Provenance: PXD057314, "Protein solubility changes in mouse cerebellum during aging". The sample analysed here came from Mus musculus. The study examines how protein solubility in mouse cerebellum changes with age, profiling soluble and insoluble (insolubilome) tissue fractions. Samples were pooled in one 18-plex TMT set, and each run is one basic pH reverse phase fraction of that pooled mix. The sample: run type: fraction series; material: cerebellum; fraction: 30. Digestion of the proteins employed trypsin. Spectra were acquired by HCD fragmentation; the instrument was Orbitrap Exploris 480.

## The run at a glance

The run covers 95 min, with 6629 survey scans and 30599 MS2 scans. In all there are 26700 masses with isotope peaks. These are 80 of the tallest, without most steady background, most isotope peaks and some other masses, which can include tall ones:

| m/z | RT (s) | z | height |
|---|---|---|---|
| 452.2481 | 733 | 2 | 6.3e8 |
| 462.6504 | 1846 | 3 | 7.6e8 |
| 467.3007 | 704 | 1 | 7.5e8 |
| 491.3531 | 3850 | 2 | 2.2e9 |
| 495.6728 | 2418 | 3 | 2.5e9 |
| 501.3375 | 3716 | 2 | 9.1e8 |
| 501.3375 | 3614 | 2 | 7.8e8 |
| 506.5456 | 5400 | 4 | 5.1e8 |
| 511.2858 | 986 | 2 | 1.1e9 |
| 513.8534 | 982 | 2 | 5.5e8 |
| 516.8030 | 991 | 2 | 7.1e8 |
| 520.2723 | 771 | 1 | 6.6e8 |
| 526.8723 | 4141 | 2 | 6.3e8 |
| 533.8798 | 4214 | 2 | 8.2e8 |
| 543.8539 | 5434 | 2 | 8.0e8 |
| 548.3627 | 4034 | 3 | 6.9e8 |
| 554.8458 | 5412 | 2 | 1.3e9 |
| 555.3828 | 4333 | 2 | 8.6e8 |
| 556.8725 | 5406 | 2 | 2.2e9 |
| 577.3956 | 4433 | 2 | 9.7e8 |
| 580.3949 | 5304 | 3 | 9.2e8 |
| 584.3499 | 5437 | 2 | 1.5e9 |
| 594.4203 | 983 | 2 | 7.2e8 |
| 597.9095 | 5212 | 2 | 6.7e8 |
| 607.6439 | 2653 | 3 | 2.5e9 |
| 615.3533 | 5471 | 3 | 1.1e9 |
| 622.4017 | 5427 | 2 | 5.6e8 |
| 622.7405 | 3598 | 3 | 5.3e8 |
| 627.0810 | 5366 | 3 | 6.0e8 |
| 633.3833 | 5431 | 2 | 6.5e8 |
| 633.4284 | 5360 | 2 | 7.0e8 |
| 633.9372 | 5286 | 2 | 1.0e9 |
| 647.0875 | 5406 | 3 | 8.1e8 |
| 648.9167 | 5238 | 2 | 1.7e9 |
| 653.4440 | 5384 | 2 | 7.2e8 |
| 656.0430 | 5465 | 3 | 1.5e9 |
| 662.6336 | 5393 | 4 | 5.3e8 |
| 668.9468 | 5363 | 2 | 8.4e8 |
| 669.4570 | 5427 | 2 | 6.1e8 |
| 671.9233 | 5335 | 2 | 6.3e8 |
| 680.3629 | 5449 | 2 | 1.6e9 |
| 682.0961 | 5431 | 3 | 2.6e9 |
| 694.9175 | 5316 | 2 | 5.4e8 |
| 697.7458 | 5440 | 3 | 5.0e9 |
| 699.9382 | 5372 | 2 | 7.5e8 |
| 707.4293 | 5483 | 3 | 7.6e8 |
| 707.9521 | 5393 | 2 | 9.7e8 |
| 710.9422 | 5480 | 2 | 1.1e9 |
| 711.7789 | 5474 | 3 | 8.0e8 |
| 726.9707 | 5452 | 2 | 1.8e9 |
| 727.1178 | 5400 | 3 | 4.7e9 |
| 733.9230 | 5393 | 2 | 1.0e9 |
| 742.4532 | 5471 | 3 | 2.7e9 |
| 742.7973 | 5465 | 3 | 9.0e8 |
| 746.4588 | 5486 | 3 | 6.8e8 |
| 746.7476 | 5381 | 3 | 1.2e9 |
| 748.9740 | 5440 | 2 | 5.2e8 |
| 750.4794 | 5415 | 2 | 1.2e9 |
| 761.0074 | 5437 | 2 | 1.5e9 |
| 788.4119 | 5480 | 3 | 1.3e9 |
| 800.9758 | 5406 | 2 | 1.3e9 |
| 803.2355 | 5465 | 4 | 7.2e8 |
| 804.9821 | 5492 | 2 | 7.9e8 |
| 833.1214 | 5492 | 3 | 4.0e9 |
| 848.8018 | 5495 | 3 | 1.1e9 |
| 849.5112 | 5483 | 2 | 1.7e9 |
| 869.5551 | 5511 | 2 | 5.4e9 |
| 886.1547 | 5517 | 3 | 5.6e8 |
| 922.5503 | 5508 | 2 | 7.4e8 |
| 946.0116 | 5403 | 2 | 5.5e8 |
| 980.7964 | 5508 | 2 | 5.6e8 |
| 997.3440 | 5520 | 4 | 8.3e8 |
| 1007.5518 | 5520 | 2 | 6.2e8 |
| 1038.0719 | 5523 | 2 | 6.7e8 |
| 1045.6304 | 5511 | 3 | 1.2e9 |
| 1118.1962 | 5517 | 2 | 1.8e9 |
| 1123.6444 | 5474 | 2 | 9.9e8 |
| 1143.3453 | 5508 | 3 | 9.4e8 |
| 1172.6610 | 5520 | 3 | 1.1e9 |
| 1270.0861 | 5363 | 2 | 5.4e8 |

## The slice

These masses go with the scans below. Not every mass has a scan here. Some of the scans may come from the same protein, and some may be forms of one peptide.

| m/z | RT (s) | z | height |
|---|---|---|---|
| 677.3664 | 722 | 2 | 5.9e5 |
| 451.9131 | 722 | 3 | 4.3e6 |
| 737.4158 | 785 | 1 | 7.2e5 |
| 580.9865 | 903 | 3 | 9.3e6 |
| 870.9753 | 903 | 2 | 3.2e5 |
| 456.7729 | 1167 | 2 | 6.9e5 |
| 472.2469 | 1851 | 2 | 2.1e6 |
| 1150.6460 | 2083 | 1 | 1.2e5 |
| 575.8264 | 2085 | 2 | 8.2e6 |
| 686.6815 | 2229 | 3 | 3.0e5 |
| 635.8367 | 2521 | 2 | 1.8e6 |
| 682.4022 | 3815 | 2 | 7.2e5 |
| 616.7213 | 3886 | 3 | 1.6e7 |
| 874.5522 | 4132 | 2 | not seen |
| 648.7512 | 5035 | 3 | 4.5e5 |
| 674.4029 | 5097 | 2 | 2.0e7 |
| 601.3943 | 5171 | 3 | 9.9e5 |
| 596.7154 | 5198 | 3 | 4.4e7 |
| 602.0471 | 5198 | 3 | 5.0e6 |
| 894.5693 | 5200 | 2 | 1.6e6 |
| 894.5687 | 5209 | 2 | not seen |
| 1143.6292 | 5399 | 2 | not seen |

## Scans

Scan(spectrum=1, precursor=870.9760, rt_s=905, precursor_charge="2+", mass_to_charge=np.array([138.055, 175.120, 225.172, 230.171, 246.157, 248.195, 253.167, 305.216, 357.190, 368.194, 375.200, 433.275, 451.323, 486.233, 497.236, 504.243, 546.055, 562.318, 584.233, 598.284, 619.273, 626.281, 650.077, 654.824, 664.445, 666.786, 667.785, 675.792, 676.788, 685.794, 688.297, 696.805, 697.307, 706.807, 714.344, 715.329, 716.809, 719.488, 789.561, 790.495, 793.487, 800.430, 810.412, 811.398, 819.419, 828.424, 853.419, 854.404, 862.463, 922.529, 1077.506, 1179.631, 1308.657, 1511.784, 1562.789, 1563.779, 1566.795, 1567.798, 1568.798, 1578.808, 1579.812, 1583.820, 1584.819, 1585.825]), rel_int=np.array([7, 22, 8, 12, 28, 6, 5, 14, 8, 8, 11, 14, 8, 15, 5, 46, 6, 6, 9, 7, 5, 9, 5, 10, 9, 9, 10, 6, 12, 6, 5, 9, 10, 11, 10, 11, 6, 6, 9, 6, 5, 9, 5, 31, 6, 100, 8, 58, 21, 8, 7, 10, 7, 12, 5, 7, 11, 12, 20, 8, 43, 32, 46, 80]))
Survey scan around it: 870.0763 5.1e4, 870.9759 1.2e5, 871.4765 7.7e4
First choice: (+304.21)-QEQEEEGRK(+304.21) [90%]
Fragment assignments: y1 at 451.323 | y3 at 664.445 | y4 at 793.487 | y5 at 922.529 | y7 at 1179.631 | b1 at 433.275 | b2 at 562.318 | b4 at 819.419 | b6 at 1077.506 | precursor-NH3²⁺ at 862.463 | tag ion at 305.216

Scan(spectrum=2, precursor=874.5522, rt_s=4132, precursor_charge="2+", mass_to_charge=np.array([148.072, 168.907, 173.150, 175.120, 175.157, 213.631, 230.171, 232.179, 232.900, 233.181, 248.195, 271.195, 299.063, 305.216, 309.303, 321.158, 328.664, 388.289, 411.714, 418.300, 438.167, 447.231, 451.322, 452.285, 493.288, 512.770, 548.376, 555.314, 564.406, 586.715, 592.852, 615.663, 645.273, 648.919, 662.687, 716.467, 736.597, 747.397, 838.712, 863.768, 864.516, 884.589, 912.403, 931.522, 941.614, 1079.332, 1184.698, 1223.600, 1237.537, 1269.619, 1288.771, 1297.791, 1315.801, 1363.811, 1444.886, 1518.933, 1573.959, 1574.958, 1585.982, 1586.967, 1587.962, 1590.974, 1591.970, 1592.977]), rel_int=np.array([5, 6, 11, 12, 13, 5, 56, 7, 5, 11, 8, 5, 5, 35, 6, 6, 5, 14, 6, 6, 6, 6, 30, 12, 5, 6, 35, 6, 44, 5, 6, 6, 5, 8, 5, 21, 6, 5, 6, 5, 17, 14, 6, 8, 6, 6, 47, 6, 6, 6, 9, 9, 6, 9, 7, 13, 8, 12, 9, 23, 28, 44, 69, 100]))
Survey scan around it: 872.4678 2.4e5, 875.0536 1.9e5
First choice: (+304.21)-FK(+304.21)GQDLK(+304.21) [90%]
Fragment assignments: y1 at 451.322 | y2 at 564.406 | y5 at 864.516 | y6²⁺ at 648.919 | b1 at 452.285 | b2 at 884.589 | b3 at 941.614 | b5 at 1184.698 | b5²⁺ at 592.852 | b6 at 1297.791 | tag ion at 305.216

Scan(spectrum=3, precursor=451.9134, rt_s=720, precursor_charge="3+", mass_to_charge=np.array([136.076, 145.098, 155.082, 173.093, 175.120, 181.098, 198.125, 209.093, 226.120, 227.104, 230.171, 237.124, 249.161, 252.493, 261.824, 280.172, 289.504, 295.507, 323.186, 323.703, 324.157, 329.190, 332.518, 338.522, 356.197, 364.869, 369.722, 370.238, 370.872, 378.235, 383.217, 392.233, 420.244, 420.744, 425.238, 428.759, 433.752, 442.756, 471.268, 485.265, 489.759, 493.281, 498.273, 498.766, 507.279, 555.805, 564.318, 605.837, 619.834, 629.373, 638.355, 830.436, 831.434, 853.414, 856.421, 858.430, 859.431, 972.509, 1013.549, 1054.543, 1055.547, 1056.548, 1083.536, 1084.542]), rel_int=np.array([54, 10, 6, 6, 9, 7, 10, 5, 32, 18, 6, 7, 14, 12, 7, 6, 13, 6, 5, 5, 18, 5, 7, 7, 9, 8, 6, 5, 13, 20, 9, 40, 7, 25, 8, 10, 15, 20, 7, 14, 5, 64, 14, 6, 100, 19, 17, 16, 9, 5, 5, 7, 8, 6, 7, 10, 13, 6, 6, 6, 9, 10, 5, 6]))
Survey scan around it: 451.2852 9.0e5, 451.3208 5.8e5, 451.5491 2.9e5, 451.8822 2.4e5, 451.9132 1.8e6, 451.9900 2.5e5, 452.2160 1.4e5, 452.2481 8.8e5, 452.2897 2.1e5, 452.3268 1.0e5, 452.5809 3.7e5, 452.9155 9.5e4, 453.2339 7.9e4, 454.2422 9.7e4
First choice: (+304.21)-RQGHTEPQP [99%]
Fragment assignments: b3²⁺ at 323.703 | b4²⁺ at 392.233 | b5²⁺ at 442.756 | b6 at 1013.549 | b6²⁺ at 507.279 | b7²⁺ at 555.805 | b8²⁺ at 619.834 | y2-H2O at 226.120 | y2-NH3 at 227.104 | y3-NH3 at 324.157 | b3-NH3 at 629.373 | b5-H2O²⁺ at 433.752 | b6-H2O²⁺ at 498.273 | b6-NH3²⁺ at 498.766

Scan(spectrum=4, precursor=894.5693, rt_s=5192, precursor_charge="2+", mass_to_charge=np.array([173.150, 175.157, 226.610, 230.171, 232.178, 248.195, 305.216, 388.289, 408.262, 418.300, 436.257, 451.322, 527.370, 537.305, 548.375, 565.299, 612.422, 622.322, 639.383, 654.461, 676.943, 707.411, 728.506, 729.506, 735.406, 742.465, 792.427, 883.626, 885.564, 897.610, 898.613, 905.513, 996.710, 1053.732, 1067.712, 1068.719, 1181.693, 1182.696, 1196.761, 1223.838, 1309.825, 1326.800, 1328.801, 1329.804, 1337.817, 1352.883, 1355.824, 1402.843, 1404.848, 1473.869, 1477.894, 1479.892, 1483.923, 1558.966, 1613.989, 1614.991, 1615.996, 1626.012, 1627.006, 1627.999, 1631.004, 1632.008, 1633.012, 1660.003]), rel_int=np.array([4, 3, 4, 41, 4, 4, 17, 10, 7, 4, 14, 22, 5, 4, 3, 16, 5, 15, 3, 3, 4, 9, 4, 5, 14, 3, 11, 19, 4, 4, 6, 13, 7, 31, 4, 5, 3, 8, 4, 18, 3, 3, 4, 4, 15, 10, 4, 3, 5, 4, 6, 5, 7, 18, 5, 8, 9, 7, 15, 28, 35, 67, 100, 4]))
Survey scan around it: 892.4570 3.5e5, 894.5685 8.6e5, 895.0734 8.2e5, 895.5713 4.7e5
First choice: (+304.21)-MEGIGLK(+304.21)K(+304.21) [99%]
Fragment assignments: y1 at 451.322 | y2 at 883.626 | y3 at 996.710 | y4 at 1053.732 | y4²⁺ at 527.370 | y6 at 1223.838 | y6²⁺ at 612.422 | y7 at 1352.883 | y7²⁺ at 676.943 | b1 at 436.257 | b2 at 565.299 | b3 at 622.322 | b4 at 735.406 | b5 at 792.427 | b6 at 905.513 | b7 at 1337.817 | a1 at 408.262 | a2 at 537.305 | a4 at 707.411 | a7 at 1309.825 | precursor-H2O²⁺ at 885.564 | tag ion at 305.216

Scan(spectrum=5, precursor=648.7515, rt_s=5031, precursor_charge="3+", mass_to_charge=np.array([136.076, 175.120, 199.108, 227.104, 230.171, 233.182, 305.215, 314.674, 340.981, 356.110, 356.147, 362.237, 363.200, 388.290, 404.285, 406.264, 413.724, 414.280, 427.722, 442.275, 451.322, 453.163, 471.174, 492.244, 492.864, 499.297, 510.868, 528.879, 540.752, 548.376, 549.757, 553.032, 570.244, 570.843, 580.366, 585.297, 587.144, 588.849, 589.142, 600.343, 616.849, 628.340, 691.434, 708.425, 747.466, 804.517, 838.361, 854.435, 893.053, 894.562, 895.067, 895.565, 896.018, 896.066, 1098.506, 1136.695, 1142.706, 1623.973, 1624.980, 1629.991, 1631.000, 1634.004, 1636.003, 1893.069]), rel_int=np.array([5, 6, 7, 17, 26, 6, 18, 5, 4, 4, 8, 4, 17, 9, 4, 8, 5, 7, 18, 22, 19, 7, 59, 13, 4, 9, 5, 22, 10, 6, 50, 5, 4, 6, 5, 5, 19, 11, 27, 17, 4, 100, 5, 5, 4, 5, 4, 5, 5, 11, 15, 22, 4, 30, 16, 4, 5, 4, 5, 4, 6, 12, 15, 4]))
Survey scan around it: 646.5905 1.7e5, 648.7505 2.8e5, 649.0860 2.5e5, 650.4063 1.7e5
First choice: (+304.21)-TLATLK(+304.21)QEK(+304.21) [90%]
Fragment assignments: y1 at 451.322 | y2 at 580.366 | y3 at 708.425 | b1 at 406.264 | b4 at 691.434 | b5 at 804.517 | b8²⁺ at 747.466 | tag ion at 305.215

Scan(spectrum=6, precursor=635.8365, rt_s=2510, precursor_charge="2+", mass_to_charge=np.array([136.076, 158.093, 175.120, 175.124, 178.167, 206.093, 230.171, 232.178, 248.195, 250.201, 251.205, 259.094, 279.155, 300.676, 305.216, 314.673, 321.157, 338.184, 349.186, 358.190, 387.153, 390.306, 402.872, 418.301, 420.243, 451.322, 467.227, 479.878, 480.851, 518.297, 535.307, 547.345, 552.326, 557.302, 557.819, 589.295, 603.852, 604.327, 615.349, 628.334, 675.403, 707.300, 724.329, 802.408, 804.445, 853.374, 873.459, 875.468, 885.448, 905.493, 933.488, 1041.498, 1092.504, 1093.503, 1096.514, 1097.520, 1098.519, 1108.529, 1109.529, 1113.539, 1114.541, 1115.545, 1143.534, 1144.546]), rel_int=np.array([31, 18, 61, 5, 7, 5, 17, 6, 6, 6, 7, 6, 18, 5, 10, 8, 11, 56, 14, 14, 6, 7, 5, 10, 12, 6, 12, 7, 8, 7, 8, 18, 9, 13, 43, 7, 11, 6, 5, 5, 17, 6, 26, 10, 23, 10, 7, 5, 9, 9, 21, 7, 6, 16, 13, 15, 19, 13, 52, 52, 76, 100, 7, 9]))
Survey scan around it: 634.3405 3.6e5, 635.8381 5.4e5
First choice: (+304.21)-LEQEEYR [99%]
Fragment assignments: y1 at 175.120 | y2 at 338.184 | y3 at 467.227 | y5 at 724.329 | y6 at 853.374 | b1 at 418.301 | b2 at 547.345 | b3 at 675.403 | b4 at 804.445 | b5 at 933.488 | y1-NH3 at 158.093 | y2-NH3 at 321.157 | y5-NH3 at 707.300 | a1 at 390.306 | a5 at 905.493 | internal-EQE at 387.153 | imm(Y) at 136.076 | tag ion at 305.216

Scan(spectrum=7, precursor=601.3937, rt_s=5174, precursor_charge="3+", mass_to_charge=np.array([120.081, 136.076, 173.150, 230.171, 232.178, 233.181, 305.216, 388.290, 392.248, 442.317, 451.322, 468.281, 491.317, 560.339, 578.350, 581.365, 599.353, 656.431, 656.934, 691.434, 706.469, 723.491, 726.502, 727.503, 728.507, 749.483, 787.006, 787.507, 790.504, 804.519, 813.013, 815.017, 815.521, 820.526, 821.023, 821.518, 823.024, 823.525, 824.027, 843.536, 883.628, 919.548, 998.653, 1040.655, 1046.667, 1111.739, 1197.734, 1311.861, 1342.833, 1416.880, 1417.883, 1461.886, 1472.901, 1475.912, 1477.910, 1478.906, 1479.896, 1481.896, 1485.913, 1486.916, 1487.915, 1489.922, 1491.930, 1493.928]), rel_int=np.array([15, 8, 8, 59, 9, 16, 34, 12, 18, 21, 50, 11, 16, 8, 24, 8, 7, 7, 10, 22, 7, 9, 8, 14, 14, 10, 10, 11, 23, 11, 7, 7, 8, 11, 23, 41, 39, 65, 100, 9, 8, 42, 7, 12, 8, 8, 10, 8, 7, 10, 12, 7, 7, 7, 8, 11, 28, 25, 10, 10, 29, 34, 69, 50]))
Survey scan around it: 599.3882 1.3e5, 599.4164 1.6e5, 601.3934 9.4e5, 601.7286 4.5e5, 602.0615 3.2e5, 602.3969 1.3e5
First choice: (+304.21)-SVSLLDK(+304.21)K(+304.21) [99%]
Fragment assignments: y1 at 451.322 | y2 at 883.628 | y2²⁺ at 442.317 | y3 at 998.653 | y4 at 1111.739 | y6 at 1311.861 | y6²⁺ at 656.431 | b1 at 392.248 | b2 at 491.317 | b3 at 578.350 | b4 at 691.434 | b5 at 804.519 | b6 at 919.548 | b3-H2O at 560.339 | tag ion at 305.216 | y6²⁺ iso1 at 656.934

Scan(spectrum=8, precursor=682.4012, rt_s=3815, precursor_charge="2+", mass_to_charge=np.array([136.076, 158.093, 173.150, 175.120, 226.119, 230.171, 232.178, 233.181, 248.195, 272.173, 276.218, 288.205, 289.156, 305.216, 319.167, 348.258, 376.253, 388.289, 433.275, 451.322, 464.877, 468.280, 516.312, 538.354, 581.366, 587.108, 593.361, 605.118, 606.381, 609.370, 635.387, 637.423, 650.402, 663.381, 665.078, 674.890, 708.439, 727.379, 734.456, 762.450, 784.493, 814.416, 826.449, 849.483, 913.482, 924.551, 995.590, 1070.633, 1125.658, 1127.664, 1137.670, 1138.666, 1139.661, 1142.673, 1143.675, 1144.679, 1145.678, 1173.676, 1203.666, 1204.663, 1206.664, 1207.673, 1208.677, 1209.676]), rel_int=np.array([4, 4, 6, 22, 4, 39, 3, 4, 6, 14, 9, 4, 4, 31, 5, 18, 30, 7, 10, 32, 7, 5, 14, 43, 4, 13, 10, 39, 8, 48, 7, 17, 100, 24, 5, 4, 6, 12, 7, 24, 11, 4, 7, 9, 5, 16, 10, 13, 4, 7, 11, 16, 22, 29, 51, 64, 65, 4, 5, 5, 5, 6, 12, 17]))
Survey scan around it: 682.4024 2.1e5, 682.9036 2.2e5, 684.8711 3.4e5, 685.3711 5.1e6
First choice: (+304.21)-AGM(+15.99)FVSK(+304.21) [99%]
Fragment assignments: y1 at 451.322 | y2 at 538.354 | y3 at 637.423 | y4 at 784.493 | b1 at 376.253 | b2 at 433.275 | b4 at 727.379 | b5 at 826.449 | b6 at 913.482 | y6-CH4SO at 924.551 | b3-CH4SO at 516.312 | b4-CH4SO at 663.381 | b5-CH4SO at 762.450 | b6-CH4SO at 849.483 | a1 at 348.258 | precursor-CH4SO²⁺ at 650.402 | tag ion at 305.216

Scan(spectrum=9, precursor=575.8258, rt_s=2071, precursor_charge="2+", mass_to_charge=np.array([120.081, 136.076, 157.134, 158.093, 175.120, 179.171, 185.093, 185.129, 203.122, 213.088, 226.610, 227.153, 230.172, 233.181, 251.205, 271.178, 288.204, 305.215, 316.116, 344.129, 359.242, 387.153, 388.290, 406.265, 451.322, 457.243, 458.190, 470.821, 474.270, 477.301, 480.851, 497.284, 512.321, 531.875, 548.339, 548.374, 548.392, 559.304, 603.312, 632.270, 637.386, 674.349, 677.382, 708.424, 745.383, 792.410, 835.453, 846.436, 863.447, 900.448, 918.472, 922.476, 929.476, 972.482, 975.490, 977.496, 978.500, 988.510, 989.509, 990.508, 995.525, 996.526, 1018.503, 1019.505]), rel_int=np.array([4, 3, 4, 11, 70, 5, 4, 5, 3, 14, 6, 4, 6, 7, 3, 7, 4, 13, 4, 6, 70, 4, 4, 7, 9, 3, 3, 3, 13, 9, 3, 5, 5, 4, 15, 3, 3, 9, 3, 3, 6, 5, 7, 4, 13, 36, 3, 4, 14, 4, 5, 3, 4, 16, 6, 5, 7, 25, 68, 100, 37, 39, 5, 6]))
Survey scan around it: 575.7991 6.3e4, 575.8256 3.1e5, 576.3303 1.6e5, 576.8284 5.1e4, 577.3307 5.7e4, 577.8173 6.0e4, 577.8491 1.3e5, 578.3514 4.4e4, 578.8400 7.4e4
First choice: (+304.21)-TAAEDAIR [99%]
Fragment assignments: y1 at 175.120 | y2 at 288.204 | y3 at 359.242 | y4 at 474.270 | y5 at 603.312 | y6 at 674.349 | y7 at 745.383 | b1 at 406.265 | b2 at 477.301 | b3 at 548.339 | b4 at 677.382 | b5 at 792.410 | b6 at 863.447 | y1-NH3 at 158.093 | y2-NH3 at 271.178 | y4-NH3 at 457.243 | a6 at 835.453 | internal-AED at 316.116 | internal-AAED at 387.153 | tag ion at 305.215

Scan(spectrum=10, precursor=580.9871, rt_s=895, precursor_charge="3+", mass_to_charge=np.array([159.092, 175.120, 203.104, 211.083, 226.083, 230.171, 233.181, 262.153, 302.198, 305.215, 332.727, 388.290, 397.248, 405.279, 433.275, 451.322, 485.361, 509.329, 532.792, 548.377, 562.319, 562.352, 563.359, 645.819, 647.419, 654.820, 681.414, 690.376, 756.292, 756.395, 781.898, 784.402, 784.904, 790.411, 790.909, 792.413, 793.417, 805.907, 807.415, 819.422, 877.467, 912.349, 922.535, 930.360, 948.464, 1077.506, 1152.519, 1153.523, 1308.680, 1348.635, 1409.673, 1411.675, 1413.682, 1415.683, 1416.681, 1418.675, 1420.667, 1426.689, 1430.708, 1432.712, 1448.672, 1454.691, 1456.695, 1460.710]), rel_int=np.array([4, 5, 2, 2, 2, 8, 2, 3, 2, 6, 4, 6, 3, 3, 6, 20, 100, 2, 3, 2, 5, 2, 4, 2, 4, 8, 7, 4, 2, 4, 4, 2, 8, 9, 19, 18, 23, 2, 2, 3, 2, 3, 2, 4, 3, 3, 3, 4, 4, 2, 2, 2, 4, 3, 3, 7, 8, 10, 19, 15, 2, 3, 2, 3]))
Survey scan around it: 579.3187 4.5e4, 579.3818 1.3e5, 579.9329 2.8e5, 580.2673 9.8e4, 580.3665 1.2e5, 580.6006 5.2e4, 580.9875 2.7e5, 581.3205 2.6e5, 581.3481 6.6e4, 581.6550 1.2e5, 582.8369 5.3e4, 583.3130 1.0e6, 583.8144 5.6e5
Same neutral mass as scan 1, at another charge and at about the same time. Recurring here: scan 1's b1, b2, b4, b6, y1 and y5.
First choice: (+304.21)-QEQEEEGRK(+304.21) [99%]
Fragment assignments: y1 at 451.322 | y3²⁺ at 332.727 | y4²⁺ at 397.248 | y5 at 922.535 | y8 at 1308.680 | b1 at 433.275 | b2 at 562.319 | b3 at 690.376 | b4 at 819.422 | b5 at 948.464 | b6 at 1077.506 | b8²⁺ at 645.819 | y3-NH3 at 647.419 | a1 at 405.279 | tag ion at 305.215

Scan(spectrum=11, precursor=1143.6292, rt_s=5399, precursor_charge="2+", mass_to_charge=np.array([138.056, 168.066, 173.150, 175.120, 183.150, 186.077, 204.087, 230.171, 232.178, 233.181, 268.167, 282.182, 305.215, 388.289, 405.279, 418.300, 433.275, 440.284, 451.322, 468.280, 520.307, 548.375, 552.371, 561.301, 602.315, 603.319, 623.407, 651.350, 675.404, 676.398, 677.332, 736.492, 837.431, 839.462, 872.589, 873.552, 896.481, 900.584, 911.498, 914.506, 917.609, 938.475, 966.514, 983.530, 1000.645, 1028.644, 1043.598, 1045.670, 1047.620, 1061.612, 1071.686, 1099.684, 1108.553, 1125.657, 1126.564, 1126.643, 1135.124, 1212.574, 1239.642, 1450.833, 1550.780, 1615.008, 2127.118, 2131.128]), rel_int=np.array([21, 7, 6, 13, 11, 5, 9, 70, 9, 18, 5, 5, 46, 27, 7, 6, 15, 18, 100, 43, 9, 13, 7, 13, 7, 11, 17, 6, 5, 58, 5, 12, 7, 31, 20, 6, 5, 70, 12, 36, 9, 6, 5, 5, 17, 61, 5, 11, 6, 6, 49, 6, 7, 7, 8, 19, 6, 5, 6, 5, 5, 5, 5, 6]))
First choice: (+304.21)-QSMWTSTISSHLATK(+304.21) [99%]
Fragment assignments: y1 at 451.322 | y2 at 552.371 | y3 at 623.407 | y4 at 736.492 | y5 at 873.552 | y7 at 1047.620 | b1 at 433.275 | b2 at 520.307 | b3 at 651.350 | b4 at 837.431 | b5 at 938.475 | b7 at 1126.564 | b8 at 1239.642 | b11 at 1550.780 | b7-H2O at 1108.553 | a1 at 405.279 | precursor-NH3²⁺ at 1135.124 | tag ion at 305.215

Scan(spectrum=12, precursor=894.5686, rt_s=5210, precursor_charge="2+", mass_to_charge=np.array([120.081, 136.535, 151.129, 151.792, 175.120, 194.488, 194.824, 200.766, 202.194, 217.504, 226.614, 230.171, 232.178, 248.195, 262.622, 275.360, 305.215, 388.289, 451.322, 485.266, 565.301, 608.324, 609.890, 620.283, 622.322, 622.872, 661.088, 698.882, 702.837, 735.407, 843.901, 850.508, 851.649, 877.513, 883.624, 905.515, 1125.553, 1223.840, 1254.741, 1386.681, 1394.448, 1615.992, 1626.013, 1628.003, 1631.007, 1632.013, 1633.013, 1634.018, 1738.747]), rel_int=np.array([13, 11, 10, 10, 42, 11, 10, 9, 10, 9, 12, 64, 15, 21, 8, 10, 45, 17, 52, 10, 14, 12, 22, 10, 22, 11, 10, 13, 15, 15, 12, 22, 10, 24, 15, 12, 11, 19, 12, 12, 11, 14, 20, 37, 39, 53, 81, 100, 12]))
The same precursor as scan 4 and at about the same time. Shared peaks include that scan's b2, b3, b4, b6, y1, y2 and y6.
First choice: (+304.21)-MEGIGLK(+304.21)K(+304.21) [90%]
Fragment assignments: y1 at 451.322 | y2 at 883.624 | y6 at 1223.840 | b2 at 565.301 | b3 at 622.322 | b4 at 735.407 | b6 at 905.515 | a6 at 877.513 | tag ion at 305.215

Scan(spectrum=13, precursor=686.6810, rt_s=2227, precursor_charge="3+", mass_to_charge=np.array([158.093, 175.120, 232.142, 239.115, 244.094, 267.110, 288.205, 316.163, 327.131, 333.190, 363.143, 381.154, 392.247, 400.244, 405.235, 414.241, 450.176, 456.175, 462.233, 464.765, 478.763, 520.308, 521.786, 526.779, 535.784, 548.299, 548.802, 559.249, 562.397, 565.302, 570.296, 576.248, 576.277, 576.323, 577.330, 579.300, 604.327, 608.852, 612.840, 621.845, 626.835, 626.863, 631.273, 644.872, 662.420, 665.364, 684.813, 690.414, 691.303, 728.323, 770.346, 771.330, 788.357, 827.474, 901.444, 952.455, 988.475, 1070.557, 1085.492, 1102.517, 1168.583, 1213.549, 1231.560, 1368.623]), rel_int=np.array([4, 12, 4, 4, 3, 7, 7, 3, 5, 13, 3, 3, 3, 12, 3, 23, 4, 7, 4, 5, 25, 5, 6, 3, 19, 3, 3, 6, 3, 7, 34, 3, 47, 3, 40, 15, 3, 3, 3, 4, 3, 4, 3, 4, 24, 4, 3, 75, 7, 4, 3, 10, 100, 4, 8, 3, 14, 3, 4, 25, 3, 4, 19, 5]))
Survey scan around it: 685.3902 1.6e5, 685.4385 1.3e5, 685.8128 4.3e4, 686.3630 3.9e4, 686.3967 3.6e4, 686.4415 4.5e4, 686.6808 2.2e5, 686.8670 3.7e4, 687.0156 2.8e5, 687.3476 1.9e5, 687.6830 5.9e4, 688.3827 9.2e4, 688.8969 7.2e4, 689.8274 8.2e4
First choice: (+304.21)-SQGLHENSIPDNETGR [99%]
Fragment assignments: y1 at 175.120 | y2 at 232.142 | y3 at 333.190 | y4 at 462.233 | y5 at 576.277 | y6 at 691.303 | y7 at 788.357 | y8 at 901.444 | y9 at 988.475 | y10 at 1102.517 | y11 at 1231.560 | y12 at 1368.623 | y12²⁺ at 684.813 | b1 at 392.247 | b2 at 520.308 | b3 at 577.330 | b4 at 690.414 | b5 at 827.474 | b5²⁺ at 414.241 | b6²⁺ at 478.763 | b7 at 1070.557 | b7²⁺ at 535.784 | b8²⁺ at 579.300 | y1-NH3 at 158.093 | y3-NH3 at 316.163 | y5-NH3 at 559.249 | y7-H2O at 770.346 | y7-NH3 at 771.330 | y10-NH3 at 1085.492 | y11-H2O at 1213.549 | b5-H2O²⁺ at 405.235 | b7-H2O²⁺ at 526.779 | b8-H2O²⁺ at 570.296 | b9-H2O²⁺ at 626.835 | a4 at 662.420 | internal-HE-CO at 239.115 | internal-EN at 244.094 | internal-HE at 267.110 | internal-PDN at 327.131 | internal-HEN-H2O at 363.143 | internal-HEN at 381.154 | internal-PDNE at 456.175

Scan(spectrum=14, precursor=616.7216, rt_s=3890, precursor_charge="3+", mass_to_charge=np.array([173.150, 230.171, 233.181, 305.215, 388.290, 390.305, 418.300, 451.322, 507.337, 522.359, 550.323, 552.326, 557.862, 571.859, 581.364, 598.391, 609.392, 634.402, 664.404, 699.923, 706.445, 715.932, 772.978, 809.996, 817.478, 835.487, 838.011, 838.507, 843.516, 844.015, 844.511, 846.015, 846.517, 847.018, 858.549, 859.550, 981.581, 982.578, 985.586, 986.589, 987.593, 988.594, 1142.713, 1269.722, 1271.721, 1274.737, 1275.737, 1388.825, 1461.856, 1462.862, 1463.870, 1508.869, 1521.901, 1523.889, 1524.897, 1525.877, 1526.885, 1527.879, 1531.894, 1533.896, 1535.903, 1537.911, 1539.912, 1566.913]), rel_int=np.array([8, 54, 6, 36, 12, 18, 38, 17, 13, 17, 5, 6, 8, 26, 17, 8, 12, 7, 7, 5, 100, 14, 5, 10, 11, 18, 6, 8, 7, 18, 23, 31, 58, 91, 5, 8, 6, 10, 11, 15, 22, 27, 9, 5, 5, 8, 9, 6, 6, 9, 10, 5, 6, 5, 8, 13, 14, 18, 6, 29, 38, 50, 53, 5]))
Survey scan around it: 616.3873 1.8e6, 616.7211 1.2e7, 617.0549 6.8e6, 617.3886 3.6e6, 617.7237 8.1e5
First choice: (+304.21)-LYK(+304.21)EPSAK(+304.21) [99%]
Fragment assignments: y1 at 451.322 | y2 at 522.359 | y3 at 609.392 | y4 at 706.445 | y5 at 835.487 | y6²⁺ at 634.402 | y7²⁺ at 715.932 | b1 at 418.300 | b2 at 581.364 | b3²⁺ at 507.337 | b4 at 1142.713 | b4²⁺ at 571.859 | y5-H2O at 817.478 | a1 at 390.305 | tag ion at 305.215

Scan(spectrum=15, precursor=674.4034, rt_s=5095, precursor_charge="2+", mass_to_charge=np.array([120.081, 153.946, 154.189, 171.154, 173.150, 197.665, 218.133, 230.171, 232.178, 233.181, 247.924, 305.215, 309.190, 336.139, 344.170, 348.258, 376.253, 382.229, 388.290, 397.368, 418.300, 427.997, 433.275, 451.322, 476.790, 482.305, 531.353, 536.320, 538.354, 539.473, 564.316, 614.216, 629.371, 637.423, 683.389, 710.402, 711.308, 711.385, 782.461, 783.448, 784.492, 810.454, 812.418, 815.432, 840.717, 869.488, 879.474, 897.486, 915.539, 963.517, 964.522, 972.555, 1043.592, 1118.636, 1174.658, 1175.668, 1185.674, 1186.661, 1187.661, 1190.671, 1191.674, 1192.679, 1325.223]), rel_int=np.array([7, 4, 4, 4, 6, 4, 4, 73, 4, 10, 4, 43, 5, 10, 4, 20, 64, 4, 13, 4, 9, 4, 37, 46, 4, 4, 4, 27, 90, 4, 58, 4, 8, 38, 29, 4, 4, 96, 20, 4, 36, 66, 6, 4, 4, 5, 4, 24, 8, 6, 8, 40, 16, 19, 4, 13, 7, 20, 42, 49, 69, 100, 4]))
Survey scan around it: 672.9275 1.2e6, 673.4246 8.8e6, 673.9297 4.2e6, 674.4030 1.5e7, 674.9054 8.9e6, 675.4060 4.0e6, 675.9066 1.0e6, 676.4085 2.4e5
Relative to scan 8, this peptide measures about 16.00 Da lighter. Recurring here: scan 8's b1, b2, y1, y2, y3 and y4. Shifted by that mass: scan 8's b4 to 711.385, b5 to 810.454, b6 to 897.486.
First choice: (+304.21)-AGMFVSK(+304.21) [99%]
Fragment assignments: y1 at 451.322 | y2 at 538.354 | y3 at 637.423 | y4 at 784.492 | y5 at 915.539 | y6 at 972.555 | b1 at 376.253 | b2 at 433.275 | b3 at 564.316 | b4 at 711.385 | b5 at 810.454 | b6 at 897.486 | b6-H2O at 879.474 | a1 at 348.258 | a3 at 536.320 | a4 at 683.389 | a5 at 782.461 | a6 at 869.488 | internal-GMF at 336.139 | imm(F) at 120.081 | tag ion at 305.215

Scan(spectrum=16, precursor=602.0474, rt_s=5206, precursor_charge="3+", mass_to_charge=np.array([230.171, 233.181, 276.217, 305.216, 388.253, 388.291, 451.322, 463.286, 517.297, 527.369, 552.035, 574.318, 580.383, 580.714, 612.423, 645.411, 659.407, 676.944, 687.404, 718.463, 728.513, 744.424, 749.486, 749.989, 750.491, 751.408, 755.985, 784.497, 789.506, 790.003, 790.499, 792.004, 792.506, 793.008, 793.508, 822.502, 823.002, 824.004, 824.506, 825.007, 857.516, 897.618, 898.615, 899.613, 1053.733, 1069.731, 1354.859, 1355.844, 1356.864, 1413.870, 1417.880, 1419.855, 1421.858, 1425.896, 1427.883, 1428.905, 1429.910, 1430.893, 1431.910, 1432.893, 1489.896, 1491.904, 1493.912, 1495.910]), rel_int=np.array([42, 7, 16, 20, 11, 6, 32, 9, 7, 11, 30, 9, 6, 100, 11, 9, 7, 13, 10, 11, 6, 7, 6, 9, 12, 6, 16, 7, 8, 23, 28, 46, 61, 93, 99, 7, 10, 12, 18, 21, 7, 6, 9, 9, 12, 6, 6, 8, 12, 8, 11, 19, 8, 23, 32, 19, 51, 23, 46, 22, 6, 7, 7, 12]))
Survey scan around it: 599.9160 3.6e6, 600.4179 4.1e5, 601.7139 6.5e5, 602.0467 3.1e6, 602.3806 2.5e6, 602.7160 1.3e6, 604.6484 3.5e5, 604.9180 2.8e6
Compared with scan 4, this peptide measures about 16.00 Da heavier. Shared peaks include that scan's y1, y4, y4²⁺, y6²⁺ and y7²⁺. Moved by the same mass: scan 4's b4 to 751.408.
First choice: (+304.21)-M(+15.99)EGIGLK(+304.21)K(+304.21) [90%]
Fragment assignments: y1 at 451.322 | y4 at 1053.733 | y4²⁺ at 527.369 | y6²⁺ at 612.423 | y7²⁺ at 676.944 | b4 at 751.408 | b2-CH4SO at 517.297 | b3-CH4SO at 574.318 | b4-CH4SO at 687.404 | b5-CH4SO at 744.424 | precursor-CH4SO³⁺ at 580.714 | tag ion at 305.216

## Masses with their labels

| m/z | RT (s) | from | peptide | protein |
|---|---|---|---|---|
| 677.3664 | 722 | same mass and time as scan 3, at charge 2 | (+304.21)-RQGHTEPQP | Acot7 |
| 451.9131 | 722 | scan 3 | (+304.21)-RQGHTEPQP | Acot7 |
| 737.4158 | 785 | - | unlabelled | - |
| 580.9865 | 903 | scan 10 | (+304.21)-QEQEEEGRK(+304.21) | Acot7 |
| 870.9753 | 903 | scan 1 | (+304.21)-QEQEEEGRK(+304.21) | Acot7 |
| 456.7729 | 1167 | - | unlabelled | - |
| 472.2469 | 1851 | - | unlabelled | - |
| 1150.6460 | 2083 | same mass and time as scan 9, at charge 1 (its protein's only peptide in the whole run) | (+304.21)-TAAEDAIR | Rbm4b (or a close relative) (rests on one peptide) |
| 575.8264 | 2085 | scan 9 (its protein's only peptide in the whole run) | (+304.21)-TAAEDAIR | Rbm4b (or a close relative) (rests on one peptide) |
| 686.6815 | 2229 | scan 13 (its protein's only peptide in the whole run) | (+304.21)-SQGLHENSIPDNETGR | Gpbp1 (rests on one peptide) |
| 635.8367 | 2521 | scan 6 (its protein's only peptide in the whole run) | (+304.21)-LEQEEYR | Myo9a (rests on one peptide) |
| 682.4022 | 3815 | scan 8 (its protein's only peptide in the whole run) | (+304.21)-AGM(+15.99)FVSK(+304.21) | Mars1 (rests on one peptide) |
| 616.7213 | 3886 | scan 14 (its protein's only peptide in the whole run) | (+304.21)-LYK(+304.21)EPSAK(+304.21) | Camsap3 (or a close relative) (rests on one peptide) |
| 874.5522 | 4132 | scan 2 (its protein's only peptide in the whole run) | (+304.21)-FK(+304.21)GQDLK(+304.21) | Rbm26 (rests on one peptide) |
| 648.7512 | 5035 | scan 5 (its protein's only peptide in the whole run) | (+304.21)-TLATLK(+304.21)QEK(+304.21) | Mtrr (rests on one peptide) |
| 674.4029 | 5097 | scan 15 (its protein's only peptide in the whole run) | (+304.21)-AGMFVSK(+304.21) | Mars1 (rests on one peptide) |
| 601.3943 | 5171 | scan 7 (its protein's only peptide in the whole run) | (+304.21)-SVSLLDK(+304.21)K(+304.21) | Lnpep (rests on one peptide) |
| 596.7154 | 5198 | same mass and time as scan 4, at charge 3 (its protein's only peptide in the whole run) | (+304.21)-MEGIGLK(+304.21)K(+304.21) | Arl6ip5 (rests on one peptide) |
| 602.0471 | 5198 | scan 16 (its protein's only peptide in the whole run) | (+304.21)-M(+15.99)EGIGLK(+304.21)K(+304.21) | Arl6ip5 (rests on one peptide) |
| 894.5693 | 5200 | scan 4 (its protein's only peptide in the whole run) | (+304.21)-MEGIGLK(+304.21)K(+304.21) | Arl6ip5 (rests on one peptide) |
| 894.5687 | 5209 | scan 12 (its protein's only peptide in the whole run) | (+304.21)-MEGIGLK(+304.21)K(+304.21) | Arl6ip5 (rests on one peptide) |
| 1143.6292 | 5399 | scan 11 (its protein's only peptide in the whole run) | (+304.21)-QSMWTSTISSHLATK(+304.21) | Qdpr (rests on one peptide) |

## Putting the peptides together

- Scans 1, 3 and 10: 2 peptides of Cytosolic acyl coenzyme A thioester hydrolase (Acot7, Q91V12). These scans cover residues 185-193 and 373-381 of its 381 residues.